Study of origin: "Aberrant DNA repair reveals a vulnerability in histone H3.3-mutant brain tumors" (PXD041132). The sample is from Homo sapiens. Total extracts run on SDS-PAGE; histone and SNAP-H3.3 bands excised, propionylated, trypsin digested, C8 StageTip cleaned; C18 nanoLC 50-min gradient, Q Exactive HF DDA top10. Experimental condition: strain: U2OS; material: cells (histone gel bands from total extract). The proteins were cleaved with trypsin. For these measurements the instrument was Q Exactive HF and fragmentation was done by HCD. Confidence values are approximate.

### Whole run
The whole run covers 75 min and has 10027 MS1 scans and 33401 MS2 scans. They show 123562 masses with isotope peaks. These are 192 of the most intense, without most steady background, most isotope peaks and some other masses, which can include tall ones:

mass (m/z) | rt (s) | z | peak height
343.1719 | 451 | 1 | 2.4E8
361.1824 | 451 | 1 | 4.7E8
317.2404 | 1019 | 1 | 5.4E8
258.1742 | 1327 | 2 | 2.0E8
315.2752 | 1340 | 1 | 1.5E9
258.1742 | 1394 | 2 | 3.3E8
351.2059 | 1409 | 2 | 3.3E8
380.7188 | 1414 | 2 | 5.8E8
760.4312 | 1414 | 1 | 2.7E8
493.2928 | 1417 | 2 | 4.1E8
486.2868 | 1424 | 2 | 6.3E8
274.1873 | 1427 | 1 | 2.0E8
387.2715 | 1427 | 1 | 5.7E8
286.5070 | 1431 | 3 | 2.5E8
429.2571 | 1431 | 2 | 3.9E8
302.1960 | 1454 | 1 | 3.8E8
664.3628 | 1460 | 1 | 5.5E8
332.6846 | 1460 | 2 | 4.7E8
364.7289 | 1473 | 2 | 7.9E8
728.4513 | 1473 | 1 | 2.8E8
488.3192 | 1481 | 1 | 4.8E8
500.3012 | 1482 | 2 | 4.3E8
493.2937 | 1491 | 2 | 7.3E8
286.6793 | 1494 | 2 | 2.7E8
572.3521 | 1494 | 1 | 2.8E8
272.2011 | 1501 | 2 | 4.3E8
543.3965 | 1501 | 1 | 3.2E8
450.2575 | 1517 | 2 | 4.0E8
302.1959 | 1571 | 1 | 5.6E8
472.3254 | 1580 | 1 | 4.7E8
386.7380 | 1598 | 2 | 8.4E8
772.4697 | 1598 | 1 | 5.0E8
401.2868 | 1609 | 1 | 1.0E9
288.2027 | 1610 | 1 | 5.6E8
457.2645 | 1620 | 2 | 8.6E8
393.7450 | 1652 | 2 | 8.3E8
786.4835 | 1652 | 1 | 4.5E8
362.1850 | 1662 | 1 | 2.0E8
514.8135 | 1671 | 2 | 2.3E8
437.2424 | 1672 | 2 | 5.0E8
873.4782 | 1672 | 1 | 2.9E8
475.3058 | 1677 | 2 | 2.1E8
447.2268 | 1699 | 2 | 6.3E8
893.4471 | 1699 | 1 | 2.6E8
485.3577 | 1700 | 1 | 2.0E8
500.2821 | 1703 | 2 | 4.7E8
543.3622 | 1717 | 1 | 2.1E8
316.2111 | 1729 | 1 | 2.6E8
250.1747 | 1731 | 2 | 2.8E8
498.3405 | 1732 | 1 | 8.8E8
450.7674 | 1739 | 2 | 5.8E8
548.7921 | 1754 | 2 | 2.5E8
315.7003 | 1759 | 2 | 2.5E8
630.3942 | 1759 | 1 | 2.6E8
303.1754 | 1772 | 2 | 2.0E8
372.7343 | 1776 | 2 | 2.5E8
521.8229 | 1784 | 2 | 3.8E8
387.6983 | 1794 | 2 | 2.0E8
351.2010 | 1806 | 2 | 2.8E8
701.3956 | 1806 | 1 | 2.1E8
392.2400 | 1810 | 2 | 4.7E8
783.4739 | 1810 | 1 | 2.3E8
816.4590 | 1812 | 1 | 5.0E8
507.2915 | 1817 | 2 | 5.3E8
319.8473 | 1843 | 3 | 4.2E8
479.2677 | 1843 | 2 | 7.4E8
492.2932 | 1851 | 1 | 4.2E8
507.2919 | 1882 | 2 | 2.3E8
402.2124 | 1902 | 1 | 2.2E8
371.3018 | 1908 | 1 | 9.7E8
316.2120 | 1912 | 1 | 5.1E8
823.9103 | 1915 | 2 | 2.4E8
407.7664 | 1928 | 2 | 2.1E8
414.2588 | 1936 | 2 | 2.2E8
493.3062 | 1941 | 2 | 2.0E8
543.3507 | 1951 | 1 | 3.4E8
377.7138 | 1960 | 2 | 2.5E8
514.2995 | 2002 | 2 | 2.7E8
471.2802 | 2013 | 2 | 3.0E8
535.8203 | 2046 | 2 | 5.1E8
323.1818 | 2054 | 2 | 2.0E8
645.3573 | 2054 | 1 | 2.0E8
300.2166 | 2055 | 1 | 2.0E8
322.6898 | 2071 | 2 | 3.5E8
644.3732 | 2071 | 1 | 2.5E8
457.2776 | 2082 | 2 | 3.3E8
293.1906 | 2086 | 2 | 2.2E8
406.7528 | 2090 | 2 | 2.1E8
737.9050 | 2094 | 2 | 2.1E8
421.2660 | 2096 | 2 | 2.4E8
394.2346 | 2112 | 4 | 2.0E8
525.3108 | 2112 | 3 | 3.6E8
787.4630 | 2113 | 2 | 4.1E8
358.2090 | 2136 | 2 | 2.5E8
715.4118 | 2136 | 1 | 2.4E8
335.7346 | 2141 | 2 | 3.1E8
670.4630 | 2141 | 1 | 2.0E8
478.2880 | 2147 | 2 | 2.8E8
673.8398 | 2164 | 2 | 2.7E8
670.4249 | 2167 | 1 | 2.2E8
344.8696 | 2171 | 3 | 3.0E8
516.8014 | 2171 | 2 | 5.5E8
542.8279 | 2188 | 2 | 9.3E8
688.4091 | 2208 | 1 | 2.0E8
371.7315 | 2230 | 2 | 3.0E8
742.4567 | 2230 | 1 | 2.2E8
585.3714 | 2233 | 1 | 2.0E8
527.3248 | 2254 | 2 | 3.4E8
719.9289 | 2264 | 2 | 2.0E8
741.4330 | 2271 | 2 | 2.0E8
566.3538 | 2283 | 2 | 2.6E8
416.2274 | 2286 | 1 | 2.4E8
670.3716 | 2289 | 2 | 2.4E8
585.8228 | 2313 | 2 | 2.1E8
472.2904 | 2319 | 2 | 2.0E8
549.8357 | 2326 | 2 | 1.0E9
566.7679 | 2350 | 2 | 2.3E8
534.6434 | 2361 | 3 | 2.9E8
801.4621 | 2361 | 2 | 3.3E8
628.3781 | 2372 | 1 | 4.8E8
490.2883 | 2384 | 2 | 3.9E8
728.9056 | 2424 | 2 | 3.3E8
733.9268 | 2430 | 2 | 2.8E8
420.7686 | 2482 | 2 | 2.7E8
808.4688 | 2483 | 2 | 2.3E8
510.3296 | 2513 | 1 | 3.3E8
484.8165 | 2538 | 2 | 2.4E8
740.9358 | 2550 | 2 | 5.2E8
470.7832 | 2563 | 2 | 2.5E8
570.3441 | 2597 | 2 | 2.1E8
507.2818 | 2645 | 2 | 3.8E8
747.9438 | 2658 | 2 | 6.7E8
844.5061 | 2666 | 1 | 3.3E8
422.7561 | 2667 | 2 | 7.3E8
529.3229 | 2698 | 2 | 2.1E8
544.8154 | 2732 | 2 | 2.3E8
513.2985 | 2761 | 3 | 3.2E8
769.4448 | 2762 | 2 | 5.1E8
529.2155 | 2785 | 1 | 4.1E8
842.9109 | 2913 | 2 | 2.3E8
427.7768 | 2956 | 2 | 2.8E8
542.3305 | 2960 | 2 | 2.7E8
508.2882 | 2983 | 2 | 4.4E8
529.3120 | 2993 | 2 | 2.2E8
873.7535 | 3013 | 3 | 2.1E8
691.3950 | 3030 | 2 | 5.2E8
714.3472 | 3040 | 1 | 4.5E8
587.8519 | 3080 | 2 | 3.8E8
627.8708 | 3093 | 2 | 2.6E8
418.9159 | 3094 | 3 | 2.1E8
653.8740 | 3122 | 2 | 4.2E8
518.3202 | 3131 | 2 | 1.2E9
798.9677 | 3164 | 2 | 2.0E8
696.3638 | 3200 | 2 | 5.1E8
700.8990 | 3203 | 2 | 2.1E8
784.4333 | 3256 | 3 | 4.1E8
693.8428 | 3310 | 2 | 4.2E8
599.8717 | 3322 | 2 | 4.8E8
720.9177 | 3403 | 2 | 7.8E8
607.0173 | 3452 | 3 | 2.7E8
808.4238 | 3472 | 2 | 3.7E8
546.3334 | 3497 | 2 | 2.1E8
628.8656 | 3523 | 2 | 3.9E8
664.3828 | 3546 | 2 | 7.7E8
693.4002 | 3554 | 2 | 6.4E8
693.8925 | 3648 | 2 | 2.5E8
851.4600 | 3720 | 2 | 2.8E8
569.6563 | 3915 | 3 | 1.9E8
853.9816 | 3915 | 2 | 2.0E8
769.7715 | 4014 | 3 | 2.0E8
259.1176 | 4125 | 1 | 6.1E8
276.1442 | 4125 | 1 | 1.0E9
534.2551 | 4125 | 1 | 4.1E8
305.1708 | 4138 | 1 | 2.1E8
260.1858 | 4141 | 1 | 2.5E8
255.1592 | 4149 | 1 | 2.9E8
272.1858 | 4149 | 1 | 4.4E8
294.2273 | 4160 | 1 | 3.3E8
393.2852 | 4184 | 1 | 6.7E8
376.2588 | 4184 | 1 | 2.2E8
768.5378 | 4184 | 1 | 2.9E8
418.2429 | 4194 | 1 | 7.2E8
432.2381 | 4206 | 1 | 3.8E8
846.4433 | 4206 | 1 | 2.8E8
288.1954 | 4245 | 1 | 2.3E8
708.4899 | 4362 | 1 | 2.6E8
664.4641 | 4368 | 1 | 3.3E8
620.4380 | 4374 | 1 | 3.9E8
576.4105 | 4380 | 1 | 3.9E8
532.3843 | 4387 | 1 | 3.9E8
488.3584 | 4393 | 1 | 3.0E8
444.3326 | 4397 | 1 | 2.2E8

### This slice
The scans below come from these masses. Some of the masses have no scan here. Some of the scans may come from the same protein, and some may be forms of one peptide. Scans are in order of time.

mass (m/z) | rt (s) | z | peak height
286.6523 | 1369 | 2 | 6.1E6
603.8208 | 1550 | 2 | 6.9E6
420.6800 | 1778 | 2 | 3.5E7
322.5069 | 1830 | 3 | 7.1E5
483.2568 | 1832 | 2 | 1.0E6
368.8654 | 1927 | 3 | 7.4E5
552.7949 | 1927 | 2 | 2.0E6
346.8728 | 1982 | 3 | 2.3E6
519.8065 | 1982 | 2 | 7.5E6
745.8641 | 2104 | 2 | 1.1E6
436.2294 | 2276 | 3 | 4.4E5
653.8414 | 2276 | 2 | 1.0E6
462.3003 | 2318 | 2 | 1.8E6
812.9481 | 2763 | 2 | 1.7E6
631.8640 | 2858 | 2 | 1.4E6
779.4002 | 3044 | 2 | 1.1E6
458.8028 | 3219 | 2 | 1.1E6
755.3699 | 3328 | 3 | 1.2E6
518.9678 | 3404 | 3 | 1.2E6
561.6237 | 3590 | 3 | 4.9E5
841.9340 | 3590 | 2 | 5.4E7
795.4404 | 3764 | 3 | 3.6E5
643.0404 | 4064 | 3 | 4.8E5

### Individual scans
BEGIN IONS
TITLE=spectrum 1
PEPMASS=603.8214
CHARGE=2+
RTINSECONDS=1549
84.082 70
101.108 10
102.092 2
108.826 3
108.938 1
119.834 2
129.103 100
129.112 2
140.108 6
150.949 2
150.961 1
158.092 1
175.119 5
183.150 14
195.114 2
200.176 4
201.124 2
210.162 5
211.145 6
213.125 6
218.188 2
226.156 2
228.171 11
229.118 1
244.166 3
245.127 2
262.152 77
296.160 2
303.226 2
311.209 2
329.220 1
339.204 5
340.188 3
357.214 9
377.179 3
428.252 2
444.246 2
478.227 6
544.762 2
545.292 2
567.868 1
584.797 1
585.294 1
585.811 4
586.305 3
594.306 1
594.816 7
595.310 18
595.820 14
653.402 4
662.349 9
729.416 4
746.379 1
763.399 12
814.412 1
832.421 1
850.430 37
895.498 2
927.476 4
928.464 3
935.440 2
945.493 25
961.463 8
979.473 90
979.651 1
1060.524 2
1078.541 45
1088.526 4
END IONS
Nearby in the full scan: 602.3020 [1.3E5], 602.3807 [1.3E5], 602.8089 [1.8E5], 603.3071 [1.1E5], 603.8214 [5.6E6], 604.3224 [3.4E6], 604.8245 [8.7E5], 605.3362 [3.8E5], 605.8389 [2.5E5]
Sequence: KVESTK(prop)TDSR 90%
Explained peaks: Imm-K-NH3 (84.08), a1 (101.11), Imm-R (129.11), y1-NH3 (158.09), y1 (175.12), a2 (200.18), int(VE-CO) (201.12), b2-H2O (210.16), b2-NH3 (211.15), b2 (228.17), int(VE) (229.12), y2-NH3 (245.13), y2 (262.15), a3 (329.22), b3-H2O (339.20), b3-NH3 (340.19), b3 (357.21), y3 (377.18), b4 (444.25), y4 (478.23), b5 (545.29), parent-H2O^2 (594.82), parent-NH3^2 (595.31), y5 (662.35), b6 (729.42), y6 (763.40), y7-H2O (832.42), y7 (850.43), b8-H2O (927.48), b8-NH3 (928.46), b8 (945.49), y8-H2O (961.46), y8 (979.47), y9-H2O (1060.52), y9 (1078.54)

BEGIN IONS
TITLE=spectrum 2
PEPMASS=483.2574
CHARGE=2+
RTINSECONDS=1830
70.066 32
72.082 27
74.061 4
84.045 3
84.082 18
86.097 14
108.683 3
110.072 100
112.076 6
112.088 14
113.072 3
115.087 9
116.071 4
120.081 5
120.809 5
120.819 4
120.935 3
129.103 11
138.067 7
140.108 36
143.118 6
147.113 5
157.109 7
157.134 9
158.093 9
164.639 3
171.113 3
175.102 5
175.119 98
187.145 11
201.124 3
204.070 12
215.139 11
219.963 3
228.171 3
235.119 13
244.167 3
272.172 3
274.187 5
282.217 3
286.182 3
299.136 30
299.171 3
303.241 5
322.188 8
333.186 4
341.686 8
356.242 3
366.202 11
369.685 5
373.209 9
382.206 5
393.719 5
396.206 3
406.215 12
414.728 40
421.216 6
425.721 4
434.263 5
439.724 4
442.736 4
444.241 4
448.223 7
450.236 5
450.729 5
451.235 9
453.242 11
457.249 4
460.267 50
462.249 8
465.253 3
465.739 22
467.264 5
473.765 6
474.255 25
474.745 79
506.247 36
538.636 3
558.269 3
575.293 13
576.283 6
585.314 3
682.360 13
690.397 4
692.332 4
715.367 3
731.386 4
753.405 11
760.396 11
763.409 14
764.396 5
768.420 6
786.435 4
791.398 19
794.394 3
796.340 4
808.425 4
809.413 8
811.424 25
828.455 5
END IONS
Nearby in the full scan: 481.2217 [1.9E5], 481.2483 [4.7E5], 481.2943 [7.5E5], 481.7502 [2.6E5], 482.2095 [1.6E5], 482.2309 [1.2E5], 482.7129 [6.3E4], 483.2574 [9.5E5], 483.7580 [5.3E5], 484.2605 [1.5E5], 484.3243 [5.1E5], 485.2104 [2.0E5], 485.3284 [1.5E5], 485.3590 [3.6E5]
Sequence: HPRDWVR 99%
Explained peaks: Imm-P (70.07), Imm-V (72.08), Imm-H (110.07), Imm-R-NH3 (112.09), y1-H2O (157.11), y1-NH3 (158.09), y1 (175.12), b2 (235.12), y2 (274.19), y5^2 (366.20), b3-H2O (373.21), b6^2 (396.21), y6-NH3^2 (406.22), y6^2 (414.73), y3 (460.27), parent-H2O^2 (474.26), parent-NH3^2 (474.75), b4 (506.25), y4-NH3 (558.27), y4 (575.29), b5 (692.33), y5 (731.39), b6 (791.40), y6-NH3 (811.42), y6 (828.46)

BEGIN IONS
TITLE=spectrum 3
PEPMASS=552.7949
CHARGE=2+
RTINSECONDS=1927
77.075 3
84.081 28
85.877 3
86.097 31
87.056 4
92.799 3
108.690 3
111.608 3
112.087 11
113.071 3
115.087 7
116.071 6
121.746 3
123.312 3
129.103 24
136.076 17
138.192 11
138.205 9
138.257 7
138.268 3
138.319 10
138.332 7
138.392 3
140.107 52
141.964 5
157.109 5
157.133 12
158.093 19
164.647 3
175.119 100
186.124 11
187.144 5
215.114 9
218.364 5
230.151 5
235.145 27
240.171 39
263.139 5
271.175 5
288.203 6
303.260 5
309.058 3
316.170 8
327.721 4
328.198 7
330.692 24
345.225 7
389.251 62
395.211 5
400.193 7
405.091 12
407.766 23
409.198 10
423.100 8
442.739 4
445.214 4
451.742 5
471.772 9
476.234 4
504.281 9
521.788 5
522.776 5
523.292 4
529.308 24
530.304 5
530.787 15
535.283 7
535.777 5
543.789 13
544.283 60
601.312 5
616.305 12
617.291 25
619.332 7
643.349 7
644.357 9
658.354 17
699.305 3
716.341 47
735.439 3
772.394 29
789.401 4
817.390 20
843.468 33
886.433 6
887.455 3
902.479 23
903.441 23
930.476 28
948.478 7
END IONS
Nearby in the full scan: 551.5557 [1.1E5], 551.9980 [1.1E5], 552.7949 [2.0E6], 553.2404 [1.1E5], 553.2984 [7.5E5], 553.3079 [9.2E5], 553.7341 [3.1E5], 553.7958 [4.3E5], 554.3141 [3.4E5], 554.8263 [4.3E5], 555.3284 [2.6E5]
Sequence: K(prop)MERDTIR 90%
Explained peaks: Imm-L/I (86.10), Imm-R-NH3 (112.09), y1-H2O (157.11), a1 (157.13), y1-NH3 (158.09), y1 (175.12), y2-NH3 (271.18), y2 (288.20), b2 (316.17), y5^2 (330.69), y3 (389.25), y6^2 (395.21), b6-H2O^2 (400.19), b6^2 (409.20), b3 (445.21), y4 (504.28), parent-H2O^2 (543.79), parent-NH3^2 (544.28), b4 (601.31), y5-NH3 (643.35), b5 (716.34), y6-NH3 (772.39), b6 (817.39), a7 (902.48), y7-NH3 (903.44), b7 (930.48)

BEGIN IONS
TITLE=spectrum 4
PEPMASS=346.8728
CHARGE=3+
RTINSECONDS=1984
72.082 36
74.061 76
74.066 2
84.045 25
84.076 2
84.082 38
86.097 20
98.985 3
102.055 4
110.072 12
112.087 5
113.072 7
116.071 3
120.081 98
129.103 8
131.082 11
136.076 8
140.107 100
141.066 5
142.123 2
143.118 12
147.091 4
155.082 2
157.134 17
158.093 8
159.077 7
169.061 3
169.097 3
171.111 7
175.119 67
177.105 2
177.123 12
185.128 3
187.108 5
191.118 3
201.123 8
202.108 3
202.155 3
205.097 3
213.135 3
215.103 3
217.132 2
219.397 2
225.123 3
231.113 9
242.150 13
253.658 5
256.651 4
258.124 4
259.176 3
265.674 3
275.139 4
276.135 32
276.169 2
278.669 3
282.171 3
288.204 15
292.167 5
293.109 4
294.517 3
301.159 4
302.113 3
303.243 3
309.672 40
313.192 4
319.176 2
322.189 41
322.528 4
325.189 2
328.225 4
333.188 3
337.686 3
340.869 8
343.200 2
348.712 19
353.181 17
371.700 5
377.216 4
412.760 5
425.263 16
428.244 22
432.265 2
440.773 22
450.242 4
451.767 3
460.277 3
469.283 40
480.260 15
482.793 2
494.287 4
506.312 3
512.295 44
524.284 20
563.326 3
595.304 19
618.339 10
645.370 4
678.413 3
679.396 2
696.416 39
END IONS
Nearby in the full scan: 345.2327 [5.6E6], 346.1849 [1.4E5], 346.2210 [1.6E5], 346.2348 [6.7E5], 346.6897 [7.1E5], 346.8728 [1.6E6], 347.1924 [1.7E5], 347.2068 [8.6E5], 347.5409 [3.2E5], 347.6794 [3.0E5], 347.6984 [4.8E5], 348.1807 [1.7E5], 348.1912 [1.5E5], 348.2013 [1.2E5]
Sequence: TGK(prop)K(prop)SHLR 90%
Explained peaks: a1 (74.06), Imm-L/I (86.10), Imm-H (110.07), Imm-R-NH3 (112.09), a2 (131.08), b2-H2O (141.07), y1-NH3 (158.09), b2 (159.08), y1 (175.12), y3^2 (213.14), y4^2 (256.65), y2 (288.20), y7^3 (313.19), b3-H2O (325.19), parent-H2O^3 (340.87), b3 (343.20), y5^2 (348.71), y3 (425.26), y6^2 (440.77), y7-H2O^2 (460.28), y7^2 (469.28), y4-H2O (494.29), y4 (512.30), y5-H2O (678.41), y5-NH3 (679.40), y5 (696.42)

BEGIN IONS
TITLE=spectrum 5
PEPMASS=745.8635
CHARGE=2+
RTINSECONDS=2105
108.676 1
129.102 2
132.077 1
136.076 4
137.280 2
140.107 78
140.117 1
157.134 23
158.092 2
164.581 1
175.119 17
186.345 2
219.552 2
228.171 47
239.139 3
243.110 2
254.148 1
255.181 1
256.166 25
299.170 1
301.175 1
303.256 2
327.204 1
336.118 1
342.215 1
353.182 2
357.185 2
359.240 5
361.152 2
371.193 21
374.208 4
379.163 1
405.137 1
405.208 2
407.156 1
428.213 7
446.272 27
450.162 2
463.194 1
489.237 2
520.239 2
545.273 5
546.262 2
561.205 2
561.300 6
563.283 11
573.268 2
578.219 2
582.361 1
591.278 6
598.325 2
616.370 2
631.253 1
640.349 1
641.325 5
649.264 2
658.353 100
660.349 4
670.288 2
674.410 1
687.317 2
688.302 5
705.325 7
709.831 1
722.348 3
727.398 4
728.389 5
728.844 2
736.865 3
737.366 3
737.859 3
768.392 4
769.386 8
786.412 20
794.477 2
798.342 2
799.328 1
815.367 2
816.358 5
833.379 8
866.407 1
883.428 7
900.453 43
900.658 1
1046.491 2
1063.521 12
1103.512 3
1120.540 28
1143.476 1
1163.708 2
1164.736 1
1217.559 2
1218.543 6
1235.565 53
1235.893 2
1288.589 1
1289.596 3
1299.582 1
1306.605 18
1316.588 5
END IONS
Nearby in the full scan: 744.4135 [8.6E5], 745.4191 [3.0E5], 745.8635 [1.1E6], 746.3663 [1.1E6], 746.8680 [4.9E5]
Sequence: K(prop)ADGYNQPDSK(prop)R 50% or (prop)-KADGYNQPDSK(prop)R 40%
Explained peaks (first sequence): Imm-Y (136.08), a1 (157.13), y1-NH3 (158.09), y1 (175.12), a2 (228.17), b2-NH3 (239.14), int(NQ) (243.11), b2 (256.17), int(DGY) (336.12), y2-NH3 (342.22), b3-H2O (353.18), y2 (359.24), b3 (371.19), int(ADGY) (407.16), b4 (428.21), y3 (446.27), int(DGYN) (450.16), int(GYNQ) (463.19), y4 (561.30), a5 (563.28), b5-H2O (573.27), b5 (591.28), y5-NH3 (641.33), y5 (658.35), b6 (705.33), parent-H2O^2 (736.87), parent-H2O^2 iso1 (737.37), y6-NH3 (769.39), y6 (786.41), b7-H2O (815.37), b7-NH3 (816.36), b7 (833.38), y7-NH3 (883.43), y7 (900.45), y8-NH3 (1046.49), y8 (1063.52), y9-NH3 (1103.51), y9 (1120.54), y10-H2O (1217.56), y10-NH3 (1218.54), y10 (1235.57), y11-H2O (1288.59), b11-NH3 (1299.58), y11 (1306.61)

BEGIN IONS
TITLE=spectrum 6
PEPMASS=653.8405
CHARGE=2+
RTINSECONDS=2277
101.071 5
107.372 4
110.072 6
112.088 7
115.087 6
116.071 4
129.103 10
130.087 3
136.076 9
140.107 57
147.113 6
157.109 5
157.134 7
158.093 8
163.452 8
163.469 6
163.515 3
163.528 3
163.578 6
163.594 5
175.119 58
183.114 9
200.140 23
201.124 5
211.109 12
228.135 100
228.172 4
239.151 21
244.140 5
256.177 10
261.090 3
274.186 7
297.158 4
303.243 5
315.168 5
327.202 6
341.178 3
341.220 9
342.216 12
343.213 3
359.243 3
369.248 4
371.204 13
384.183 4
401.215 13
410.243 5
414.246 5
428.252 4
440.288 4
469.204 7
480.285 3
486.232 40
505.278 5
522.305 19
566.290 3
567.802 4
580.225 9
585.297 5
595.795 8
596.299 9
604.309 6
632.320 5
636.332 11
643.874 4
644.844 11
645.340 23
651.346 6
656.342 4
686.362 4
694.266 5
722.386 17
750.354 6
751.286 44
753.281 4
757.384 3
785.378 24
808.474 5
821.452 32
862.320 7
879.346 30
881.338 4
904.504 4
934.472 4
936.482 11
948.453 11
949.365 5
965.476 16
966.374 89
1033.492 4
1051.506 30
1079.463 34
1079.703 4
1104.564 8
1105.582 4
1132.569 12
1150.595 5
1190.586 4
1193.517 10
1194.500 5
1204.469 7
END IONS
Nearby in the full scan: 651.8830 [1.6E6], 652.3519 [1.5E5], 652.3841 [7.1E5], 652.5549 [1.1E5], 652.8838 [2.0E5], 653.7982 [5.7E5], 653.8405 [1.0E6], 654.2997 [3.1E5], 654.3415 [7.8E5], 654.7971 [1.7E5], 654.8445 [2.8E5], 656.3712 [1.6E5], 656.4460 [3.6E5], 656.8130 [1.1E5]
Sequence: VRDDVAEYK(prop)R 90%
Explained peaks: Imm-R-NH3 (112.09), Imm-Y (136.08), y1-H2O (157.11), y1-NH3 (158.09), y1 (175.12), b2-NH3 (239.15), b2 (256.18), y2-NH3 (342.22), a3 (343.21), y2 (359.24), b3 (371.20), b7-H2O^2 (384.18), b4-NH3 (469.20), b4 (486.23), y3-NH3 (505.28), y3 (522.31), b5 (585.30), y9-NH3^2 (595.80), y9-NH3^2 iso1 (596.30), y9^2 (604.31), parent-H2O^2 (644.84), parent-NH3^2 (645.34), y4 (651.35), b6 (656.34), y5 (722.39), a7 (757.38), b7 (785.38), y6 (821.45), y7 (936.48), b8 (948.45), y8-H2O (1033.49), y8 (1051.51), a9 (1104.56), b9 (1132.57), y9-NH3 (1190.59)

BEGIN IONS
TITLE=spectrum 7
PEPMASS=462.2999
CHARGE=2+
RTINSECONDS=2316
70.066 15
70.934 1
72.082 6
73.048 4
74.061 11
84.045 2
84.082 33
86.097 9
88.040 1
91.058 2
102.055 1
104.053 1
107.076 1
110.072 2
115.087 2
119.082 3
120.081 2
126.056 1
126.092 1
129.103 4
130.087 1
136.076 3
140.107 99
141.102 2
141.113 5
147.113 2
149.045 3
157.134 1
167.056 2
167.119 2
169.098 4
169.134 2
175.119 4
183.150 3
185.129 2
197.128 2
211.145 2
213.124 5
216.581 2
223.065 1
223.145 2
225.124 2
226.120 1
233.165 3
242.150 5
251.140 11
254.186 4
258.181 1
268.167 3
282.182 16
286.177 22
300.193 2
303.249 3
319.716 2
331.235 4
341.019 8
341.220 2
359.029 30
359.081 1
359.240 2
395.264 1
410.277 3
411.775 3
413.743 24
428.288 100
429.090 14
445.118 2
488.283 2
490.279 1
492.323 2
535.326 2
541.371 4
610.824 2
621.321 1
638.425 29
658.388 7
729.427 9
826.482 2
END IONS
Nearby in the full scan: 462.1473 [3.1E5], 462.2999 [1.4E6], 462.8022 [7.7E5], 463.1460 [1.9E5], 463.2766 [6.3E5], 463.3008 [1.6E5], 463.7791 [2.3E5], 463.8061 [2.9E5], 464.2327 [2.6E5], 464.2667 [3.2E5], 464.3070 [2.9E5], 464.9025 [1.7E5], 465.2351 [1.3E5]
Sequence: TK(prop)PIPK(prop)K 90%
Explained peaks: Imm-P (70.07), a1 (74.06), Imm-K-NH3 (84.08), Imm-L/I (86.10), y1-H2O (129.10), y1-NH3 (130.09), y1 (147.11), a2 (258.18), b2-H2O (268.17), b2 (286.18), y5^2 (319.72), y2 (331.24), int(K(prop)PI) (395.26), y3-H2O (410.28), y6^2 (411.78), y3 (428.29), y4 (541.37), y5 (638.43)

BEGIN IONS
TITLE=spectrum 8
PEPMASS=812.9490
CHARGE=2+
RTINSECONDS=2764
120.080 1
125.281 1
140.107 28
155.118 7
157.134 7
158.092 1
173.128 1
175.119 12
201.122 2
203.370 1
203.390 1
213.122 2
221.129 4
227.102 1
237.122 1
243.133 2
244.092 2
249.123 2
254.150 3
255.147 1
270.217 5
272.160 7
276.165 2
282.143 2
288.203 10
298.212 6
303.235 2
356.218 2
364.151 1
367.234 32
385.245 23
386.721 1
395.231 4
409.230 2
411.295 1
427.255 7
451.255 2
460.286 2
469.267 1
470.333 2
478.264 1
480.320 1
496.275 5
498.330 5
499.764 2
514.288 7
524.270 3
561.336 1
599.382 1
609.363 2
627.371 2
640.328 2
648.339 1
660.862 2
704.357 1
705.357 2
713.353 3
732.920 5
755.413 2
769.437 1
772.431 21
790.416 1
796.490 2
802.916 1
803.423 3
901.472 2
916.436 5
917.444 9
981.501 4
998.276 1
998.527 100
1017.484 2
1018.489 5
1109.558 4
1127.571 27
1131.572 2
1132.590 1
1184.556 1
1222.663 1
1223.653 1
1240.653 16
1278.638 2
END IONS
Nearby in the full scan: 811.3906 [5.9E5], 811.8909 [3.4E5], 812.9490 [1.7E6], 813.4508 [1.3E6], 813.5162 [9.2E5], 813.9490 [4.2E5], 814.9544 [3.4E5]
Sequence: LSK(prop)LEPEPNTK(prop)TR 90%
Explained peaks: y1-NH3 (158.09), a2 (173.13), y1 (175.12), b2 (201.12), int(EP) (227.10), int(LE) (243.13), int(SK(prop)-H2O) (254.15), int(K(prop)L-CO) (270.22), int(SK(prop)) (272.16), y2 (276.17), int(K(prop)L) (298.21), b3-H2O (367.23), b3 (385.25), y6^2 (386.72), int(K(prop)LE) (427.26), y3 (460.29), a4 (470.33), b4-H2O (480.32), b4 (498.33), y8^2 (499.76), int(SK(prop)LE) (514.29), b9-NH3^2 (524.27), y4 (561.34), b5-H2O (609.36), b5 (627.37), y6-NH3 (755.41), y6 (772.43), y7 (901.47), y8-NH3 (981.50), y8 (998.53), y9-H2O (1109.56), y9 (1127.57), y10 (1240.65)

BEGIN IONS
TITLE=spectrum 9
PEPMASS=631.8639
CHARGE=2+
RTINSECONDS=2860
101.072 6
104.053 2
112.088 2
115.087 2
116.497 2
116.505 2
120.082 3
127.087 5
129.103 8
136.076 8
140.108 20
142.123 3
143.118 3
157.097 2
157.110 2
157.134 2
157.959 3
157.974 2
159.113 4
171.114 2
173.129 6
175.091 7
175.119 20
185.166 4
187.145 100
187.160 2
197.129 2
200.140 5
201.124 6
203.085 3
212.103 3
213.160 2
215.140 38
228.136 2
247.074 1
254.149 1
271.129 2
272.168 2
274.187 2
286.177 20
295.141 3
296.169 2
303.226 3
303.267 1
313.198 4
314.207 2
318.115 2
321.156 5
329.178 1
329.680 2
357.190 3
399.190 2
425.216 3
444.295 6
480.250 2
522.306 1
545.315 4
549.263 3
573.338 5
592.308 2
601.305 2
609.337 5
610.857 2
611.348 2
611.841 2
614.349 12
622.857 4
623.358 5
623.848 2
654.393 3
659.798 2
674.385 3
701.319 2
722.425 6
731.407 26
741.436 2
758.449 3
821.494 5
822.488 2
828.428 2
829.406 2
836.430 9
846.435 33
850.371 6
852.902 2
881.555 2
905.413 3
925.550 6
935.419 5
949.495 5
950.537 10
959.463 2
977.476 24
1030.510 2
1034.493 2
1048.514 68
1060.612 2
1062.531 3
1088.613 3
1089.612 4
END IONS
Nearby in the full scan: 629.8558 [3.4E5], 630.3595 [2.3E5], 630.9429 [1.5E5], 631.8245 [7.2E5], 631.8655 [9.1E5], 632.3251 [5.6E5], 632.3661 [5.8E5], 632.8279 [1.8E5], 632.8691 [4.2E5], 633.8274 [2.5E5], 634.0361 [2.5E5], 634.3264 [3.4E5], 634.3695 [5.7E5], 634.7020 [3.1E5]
Sequence: GVREVLSK(prop)YR 90%
Explained peaks: Imm-R-NH3 (112.09), a2 (129.10), Imm-Y (136.08), b2 (157.10), y1-H2O (157.11), y1 (175.12), b3-NH3 (296.17), b3 (313.20), y2-NH3 (321.16), b4-NH3 (425.22), y3 (522.31), y8-NH3^2 (545.32), y4-NH3 (592.31), y4 (609.34), parent-H2O^2 (622.86), parent-NH3^2 (623.36), b6 (654.39), y5 (722.43), b7 (741.44), y6 (821.49), b8 (925.55), y7 (950.54), a9 (1060.61), b9 (1088.61), y8-NH3 (1089.61)

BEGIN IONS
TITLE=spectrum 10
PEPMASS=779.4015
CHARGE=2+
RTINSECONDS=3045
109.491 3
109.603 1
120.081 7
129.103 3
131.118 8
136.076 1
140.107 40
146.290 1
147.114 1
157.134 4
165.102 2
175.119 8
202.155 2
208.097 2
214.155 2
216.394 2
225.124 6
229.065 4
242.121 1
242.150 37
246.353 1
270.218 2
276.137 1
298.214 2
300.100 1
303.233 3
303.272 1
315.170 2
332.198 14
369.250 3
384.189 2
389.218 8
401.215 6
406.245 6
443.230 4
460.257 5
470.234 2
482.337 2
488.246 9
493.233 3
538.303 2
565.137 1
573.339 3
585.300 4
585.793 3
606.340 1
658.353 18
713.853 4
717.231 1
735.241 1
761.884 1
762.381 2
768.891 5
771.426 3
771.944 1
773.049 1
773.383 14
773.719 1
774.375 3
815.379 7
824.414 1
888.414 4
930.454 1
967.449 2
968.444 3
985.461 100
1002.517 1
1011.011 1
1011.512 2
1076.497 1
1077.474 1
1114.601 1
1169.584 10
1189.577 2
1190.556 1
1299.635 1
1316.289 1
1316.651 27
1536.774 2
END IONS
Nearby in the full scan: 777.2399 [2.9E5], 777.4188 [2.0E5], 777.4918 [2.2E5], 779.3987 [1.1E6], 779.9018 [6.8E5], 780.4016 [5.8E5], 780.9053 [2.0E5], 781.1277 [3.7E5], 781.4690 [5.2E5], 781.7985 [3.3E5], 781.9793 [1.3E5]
Sequence: IQFK(prop)PDDGISPER 90%
Explained peaks: Imm-F (120.08), y1 (175.12), a2 (214.16), b2-NH3 (225.12), b2 (242.15), int(QF) (276.14), int(FK(prop)) (332.20), y3-NH3 (384.19), b3 (389.22), y3 (401.22), int(QFK(prop)) (460.26), y4-H2O (470.23), y4 (488.25), y9^2 (493.23), b4 (573.34), y10^2 (585.30), y6 (658.35), y12-H2O^2 (713.85), y7 (773.38), y8 (888.41), y9-H2O (967.45), y9-NH3 (968.44), y9 (985.46), y10 (1169.58), y11-NH3 (1299.64), y11 (1316.65)

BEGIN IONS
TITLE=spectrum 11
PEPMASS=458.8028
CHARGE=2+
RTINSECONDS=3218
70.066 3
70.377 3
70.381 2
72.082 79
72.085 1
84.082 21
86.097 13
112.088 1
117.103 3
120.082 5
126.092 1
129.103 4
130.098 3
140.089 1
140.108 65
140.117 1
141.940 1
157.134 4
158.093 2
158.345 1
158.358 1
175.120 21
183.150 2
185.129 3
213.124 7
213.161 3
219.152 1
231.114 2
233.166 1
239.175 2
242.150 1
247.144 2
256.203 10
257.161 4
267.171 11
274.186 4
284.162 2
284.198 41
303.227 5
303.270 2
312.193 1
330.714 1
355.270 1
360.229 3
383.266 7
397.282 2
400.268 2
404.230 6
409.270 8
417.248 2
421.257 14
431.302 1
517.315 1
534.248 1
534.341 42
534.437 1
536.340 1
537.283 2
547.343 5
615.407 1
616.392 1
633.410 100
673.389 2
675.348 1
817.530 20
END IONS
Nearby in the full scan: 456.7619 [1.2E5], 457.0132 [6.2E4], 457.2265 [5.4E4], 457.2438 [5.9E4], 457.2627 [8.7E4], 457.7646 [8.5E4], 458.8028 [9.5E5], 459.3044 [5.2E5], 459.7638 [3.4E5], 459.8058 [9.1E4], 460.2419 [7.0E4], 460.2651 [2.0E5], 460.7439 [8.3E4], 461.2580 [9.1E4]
Sequence: VK(prop)VLFVR 90%
Explained peaks: Imm-V (72.08), Imm-L/I (86.10), Imm-R-NH3 (112.09), Imm-F (120.08), y1-NH3 (158.09), y1 (175.12), int(VL) (213.16), int(FV-CO) (219.15), int(FV) (247.14), a2 (256.20), y2-NH3 (257.16), b2-NH3 (267.17), y2 (274.19), b2 (284.20), a3 (355.27), int(VLF) (360.23), b3 (383.27), int(K(prop)VL) (397.28), y3-NH3 (404.23), y6^2 (409.27), y3 (421.26), y4-NH3 (517.32), y4 (534.34), y5 (633.41), y6 (817.53)

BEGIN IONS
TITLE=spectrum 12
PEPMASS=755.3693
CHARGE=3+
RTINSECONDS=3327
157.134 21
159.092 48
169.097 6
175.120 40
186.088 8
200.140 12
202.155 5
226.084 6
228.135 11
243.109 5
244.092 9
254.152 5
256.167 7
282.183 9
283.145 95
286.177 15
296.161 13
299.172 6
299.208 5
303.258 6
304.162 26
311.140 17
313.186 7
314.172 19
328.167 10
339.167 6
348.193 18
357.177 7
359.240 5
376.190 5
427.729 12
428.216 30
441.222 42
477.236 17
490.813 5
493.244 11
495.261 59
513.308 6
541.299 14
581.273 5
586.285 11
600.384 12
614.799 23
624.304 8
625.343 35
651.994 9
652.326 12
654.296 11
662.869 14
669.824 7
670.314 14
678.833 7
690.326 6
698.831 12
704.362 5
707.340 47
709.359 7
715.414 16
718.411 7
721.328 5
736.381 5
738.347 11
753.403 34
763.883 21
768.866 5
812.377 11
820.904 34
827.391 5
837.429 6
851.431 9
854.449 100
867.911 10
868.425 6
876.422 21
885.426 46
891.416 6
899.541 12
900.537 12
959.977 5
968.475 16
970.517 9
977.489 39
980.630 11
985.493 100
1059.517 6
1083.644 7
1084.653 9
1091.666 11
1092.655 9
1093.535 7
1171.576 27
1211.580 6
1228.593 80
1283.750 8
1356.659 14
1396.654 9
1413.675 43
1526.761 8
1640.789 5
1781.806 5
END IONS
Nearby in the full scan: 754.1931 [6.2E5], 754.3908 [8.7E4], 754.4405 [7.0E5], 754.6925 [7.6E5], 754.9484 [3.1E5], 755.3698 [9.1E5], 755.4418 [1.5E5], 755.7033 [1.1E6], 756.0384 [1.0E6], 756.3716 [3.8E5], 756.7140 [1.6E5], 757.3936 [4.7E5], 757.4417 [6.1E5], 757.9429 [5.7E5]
Sequence: FYK(prop)ENLGQGWMTQK(prop)HER 90%
Explained peaks: Imm-W (159.09), y1 (175.12), int(GQ) (186.09), int(NL-CO) (200.14), int(EN-H2O) (226.08), int(NL) (228.14), int(GQG) (243.11), int(EN) (244.09), a2 (283.15), int(K(prop)E-CO) (286.18), int(K(prop)E-H2O) (296.16), int(LGQ) (299.17), y2 (304.16), b2 (311.14), int(QK(prop)) (313.19), int(K(prop)E) (314.17), int(ENL-H2O) (339.17), int(YK(prop)) (348.19), int(ENL) (357.18), y6^2 (427.73), int(K(prop)EN) (428.22), y3 (441.22), int(YK(prop)E) (477.24), y7^2 (493.24), b3 (495.26), int(K(prop)ENL) (541.30), y8^2 (586.29), y9^2 (614.80), b4 (624.30), y4 (625.34), y15^3 (651.99), y15^3 iso1 (652.33), y10-H2O^2 (669.82), y10-NH3^2 (670.31), y10^2 (678.83), y11-NH3^2 (698.83), y11^2 (707.34), b5-NH3 (721.33), y5-NH3 (736.38), b5 (738.35), y5 (753.40), y12^2 (763.88), y13^2 (820.90), y6-NH3 (837.43), b6 (851.43), y6 (854.45), y14-H2O^2 (876.42), y14^2 (885.43), y15^2 (977.49), y7 (985.49), b9 (1093.54), y8 (1171.58), y9 (1228.59), y10 (1356.66), y11-NH3 (1396.65), y11 (1413.68), y12 (1526.76), y13 (1640.79)

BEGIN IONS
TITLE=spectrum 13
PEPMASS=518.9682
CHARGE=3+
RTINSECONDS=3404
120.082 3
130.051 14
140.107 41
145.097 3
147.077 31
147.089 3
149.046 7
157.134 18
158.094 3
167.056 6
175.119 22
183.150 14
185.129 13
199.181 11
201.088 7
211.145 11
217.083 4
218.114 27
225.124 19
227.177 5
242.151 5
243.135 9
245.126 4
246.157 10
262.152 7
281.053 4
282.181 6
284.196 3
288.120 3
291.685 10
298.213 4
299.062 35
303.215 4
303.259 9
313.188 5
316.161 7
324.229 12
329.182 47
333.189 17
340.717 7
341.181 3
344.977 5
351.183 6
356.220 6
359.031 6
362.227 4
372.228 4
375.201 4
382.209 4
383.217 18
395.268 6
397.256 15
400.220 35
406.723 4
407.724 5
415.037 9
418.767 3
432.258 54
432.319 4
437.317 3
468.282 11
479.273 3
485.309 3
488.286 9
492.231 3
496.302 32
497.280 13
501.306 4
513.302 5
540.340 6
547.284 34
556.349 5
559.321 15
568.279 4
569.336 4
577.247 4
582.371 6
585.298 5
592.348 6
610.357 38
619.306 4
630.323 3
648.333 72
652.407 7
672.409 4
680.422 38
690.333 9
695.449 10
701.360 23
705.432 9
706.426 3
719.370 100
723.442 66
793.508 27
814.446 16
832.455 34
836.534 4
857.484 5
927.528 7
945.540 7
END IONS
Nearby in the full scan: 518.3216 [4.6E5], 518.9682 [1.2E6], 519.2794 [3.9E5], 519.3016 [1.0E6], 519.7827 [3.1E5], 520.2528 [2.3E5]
Sequence: no reliable match

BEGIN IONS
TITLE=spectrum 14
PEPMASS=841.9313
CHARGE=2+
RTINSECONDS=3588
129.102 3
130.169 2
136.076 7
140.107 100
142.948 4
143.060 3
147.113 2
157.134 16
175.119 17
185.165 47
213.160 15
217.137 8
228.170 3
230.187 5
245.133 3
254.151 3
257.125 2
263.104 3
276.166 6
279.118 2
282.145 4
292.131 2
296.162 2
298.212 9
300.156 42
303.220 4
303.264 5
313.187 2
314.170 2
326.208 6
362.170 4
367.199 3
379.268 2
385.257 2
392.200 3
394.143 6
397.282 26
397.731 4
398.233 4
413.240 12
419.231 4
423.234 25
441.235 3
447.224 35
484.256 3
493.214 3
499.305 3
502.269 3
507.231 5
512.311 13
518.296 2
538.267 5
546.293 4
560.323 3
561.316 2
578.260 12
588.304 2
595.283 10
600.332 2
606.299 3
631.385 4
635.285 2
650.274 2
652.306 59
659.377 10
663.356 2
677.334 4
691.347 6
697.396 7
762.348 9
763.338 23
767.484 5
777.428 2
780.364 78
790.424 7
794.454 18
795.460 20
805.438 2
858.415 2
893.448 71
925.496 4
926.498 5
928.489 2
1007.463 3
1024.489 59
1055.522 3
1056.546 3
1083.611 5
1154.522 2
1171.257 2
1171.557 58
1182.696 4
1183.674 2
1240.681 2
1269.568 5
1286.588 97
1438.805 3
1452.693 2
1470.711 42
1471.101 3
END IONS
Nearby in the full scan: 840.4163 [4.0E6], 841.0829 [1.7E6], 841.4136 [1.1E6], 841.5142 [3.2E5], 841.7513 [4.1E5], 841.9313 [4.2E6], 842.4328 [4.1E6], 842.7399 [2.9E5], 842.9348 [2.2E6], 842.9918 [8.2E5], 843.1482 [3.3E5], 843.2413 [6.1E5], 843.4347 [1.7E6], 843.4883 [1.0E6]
Sequence: VIK(prop)DFMIQGGDFTR 90%
Explained peaks: y1 (175.12), a2 (185.17), b2 (213.16), int(MI-CO) (217.14), int(MI) (245.13), int(DF) (263.10), y2 (276.17), int(FM) (279.12), int(IK(prop)) (298.21), int(K(prop)D) (300.16), b3-H2O (379.27), int(FMI) (392.20), int(DFM) (394.14), b3 (397.28), int(IK(prop)D) (413.24), y3 (423.23), y8^2 (447.22), int(DFMI) (507.23), b4 (512.31), y4 (538.27), y5-NH3 (578.26), y5 (595.28), a5 (631.39), y6-NH3 (635.29), y6 (652.31), b5 (659.38), y7-H2O (762.35), y7-NH3 (763.34), y7 (780.36), b6 (790.42), y8 (893.45), y9-NH3 (1007.46), y9 (1024.49), y10-NH3 (1154.52), y10 (1171.56), y11-NH3 (1269.57), y11 (1286.59), y12-H2O (1452.69), y12 (1470.71)

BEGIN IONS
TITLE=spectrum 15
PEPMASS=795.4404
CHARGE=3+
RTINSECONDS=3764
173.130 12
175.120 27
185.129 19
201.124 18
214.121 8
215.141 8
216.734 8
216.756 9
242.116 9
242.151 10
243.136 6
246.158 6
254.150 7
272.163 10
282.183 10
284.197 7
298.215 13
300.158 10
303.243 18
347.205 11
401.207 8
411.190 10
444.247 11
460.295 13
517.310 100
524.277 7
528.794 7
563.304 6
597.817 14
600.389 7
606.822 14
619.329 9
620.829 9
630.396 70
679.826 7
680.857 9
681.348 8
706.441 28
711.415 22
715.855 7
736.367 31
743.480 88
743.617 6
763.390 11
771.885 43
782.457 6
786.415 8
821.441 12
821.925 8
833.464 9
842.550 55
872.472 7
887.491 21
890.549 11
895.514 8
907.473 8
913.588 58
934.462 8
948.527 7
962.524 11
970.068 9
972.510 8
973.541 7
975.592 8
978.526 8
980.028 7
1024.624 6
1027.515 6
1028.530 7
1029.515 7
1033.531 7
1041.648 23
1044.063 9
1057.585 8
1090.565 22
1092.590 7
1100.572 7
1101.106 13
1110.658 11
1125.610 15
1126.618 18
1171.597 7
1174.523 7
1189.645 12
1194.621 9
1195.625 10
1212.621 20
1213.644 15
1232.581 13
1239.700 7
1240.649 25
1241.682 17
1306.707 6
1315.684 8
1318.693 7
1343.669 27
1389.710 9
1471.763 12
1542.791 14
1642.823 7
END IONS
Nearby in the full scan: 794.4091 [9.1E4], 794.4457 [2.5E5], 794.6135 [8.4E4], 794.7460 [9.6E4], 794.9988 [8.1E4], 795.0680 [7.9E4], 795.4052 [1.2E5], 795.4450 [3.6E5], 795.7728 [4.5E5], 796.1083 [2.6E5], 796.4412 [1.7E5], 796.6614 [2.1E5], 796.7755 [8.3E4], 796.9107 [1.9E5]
Sequence: ALLQERPSTESMQAVILGLTAR 99%
Explained peaks: y1 (175.12), b2 (185.13), int(LT) (215.14), int(LQ) (242.15), y2 (246.16), int(GLT-H2O) (254.15), int(GLT) (272.16), int(AVI) (284.20), b3 (298.22), y3 (347.21), y4 (460.30), y5 (517.31), b10^2 (563.30), b11-H2O^2 (597.82), b11^2 (606.82), y6 (630.40), b6 (711.42), b13^2 (736.37), y7 (743.48), b14^2 (771.89), y8 (842.55), b8 (895.51), y9 (913.59), b9-H2O (978.53), y18^2 (980.03), y10-NH3 (1024.62), y10 (1041.65), y19^2 (1044.06), b10 (1125.61), b10 iso1 (1126.62), b11-H2O (1194.62), b11-NH3 (1195.63), b11 (1212.62), b12 (1343.67), b14 (1542.79)

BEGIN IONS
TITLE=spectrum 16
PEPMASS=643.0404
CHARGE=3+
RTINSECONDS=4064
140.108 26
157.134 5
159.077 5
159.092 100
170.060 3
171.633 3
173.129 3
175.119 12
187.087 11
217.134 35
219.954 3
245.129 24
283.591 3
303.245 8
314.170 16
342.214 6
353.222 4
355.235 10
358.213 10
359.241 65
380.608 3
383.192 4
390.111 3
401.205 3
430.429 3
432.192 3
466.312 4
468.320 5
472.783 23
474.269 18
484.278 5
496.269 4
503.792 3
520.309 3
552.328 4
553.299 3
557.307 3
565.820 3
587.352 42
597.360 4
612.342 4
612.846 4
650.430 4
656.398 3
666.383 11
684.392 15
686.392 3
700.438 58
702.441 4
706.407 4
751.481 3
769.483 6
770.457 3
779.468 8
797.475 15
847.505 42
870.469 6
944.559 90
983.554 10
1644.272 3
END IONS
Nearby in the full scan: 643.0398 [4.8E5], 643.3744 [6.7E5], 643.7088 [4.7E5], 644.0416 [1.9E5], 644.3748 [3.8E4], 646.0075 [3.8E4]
Sequence: IGIK(prop)ESLWPFLIDK(prop)R 85%
Explained peaks: Imm-W (159.09), y1 (175.12), int(PF-CO) (217.13), int(PF) (245.13), int(K(prop)E) (314.17), y2-NH3 (342.21), int(GIK(prop)) (355.24), int(PFL) (358.21), y2 (359.24), int(K(prop)ES-H2O) (383.19), int(K(prop)ES) (401.21), b4 (468.32), y7^2 (472.78), y3 (474.27), int(GIK(prop)E) (484.28), y8-NH3^2 (557.31), y8^2 (565.82), y4 (587.35), b5 (597.36), a6 (656.40), b6-H2O (666.38), b6 (684.39), y5 (700.44), a7 (769.48), b7-H2O (779.47), b7 (797.48), y6 (847.51), y7 (944.56), b8 (983.55)

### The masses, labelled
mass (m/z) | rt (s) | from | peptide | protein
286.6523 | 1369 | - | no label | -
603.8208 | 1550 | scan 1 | KVESTK(prop)TDSR | PPIB
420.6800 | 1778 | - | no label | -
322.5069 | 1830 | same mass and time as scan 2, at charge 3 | HPRDWVR | CPOX
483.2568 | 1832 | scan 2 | HPRDWVR | CPOX
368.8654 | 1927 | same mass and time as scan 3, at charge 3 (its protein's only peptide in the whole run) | K(prop)MERDTIR | MRPL40 (rests on one peptide)
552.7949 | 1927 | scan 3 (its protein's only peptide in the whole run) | K(prop)MERDTIR | MRPL40 (rests on one peptide)
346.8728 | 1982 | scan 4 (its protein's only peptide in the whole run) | TGK(prop)K(prop)SHLR | HS2ST1 (rests on one peptide)
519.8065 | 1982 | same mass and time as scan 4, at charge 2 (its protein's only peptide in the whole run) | TGK(prop)K(prop)SHLR | HS2ST1 (rests on one peptide)
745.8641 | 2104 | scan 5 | K(prop)ADGYNQPDSK(prop)R (site uncertain) | HNRNPR (or a close relative)
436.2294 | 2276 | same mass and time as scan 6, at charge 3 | VRDDVAEYK(prop)R | BYSL
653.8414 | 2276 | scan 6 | VRDDVAEYK(prop)R | BYSL
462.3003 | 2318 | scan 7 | TK(prop)PIPK(prop)K | SRP14
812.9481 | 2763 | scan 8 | LSK(prop)LEPEPNTK(prop)TR | STX18
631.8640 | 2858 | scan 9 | GVREVLSK(prop)YR | BYSL
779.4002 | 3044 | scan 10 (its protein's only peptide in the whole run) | IQFK(prop)PDDGISPER | FUBP3 (rests on one peptide)
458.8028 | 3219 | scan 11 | VK(prop)VLFVR | HNRNPR (or a close relative)
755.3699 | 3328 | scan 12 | FYK(prop)ENLGQGWMTQK(prop)HER | EPHX1
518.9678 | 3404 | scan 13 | no label | -
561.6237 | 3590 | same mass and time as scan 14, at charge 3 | VIK(prop)DFMIQGGDFTR | PPIB
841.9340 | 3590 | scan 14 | VIK(prop)DFMIQGGDFTR | PPIB
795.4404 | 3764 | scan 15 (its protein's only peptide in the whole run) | ALLQERPSTESMQAVILGLTAR | LRRC14 (rests on one peptide)
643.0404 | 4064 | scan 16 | IGIK(prop)ESLWPFLIDK(prop)R | MAT2B

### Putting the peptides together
- Scans 1 and 14: 2 peptides of Peptidyl-prolyl cis-trans isomerase B (PPIB, P23284). These scans cover residues 96-109 and 181-190 of its 216 residues.
- Scans 5 and 11: 2 peptides of Heterogeneous nuclear ribonucleoprotein R (HNRNPR, O43390). These scans cover residues 340-346 and 574-585 of its 633 residues. Each could also come from a close relative.
- Scans 6 and 9: 2 peptides of Bystin (BYSL, Q13895). These scans cover residues 187-196 and 258-267 of its 437 residues.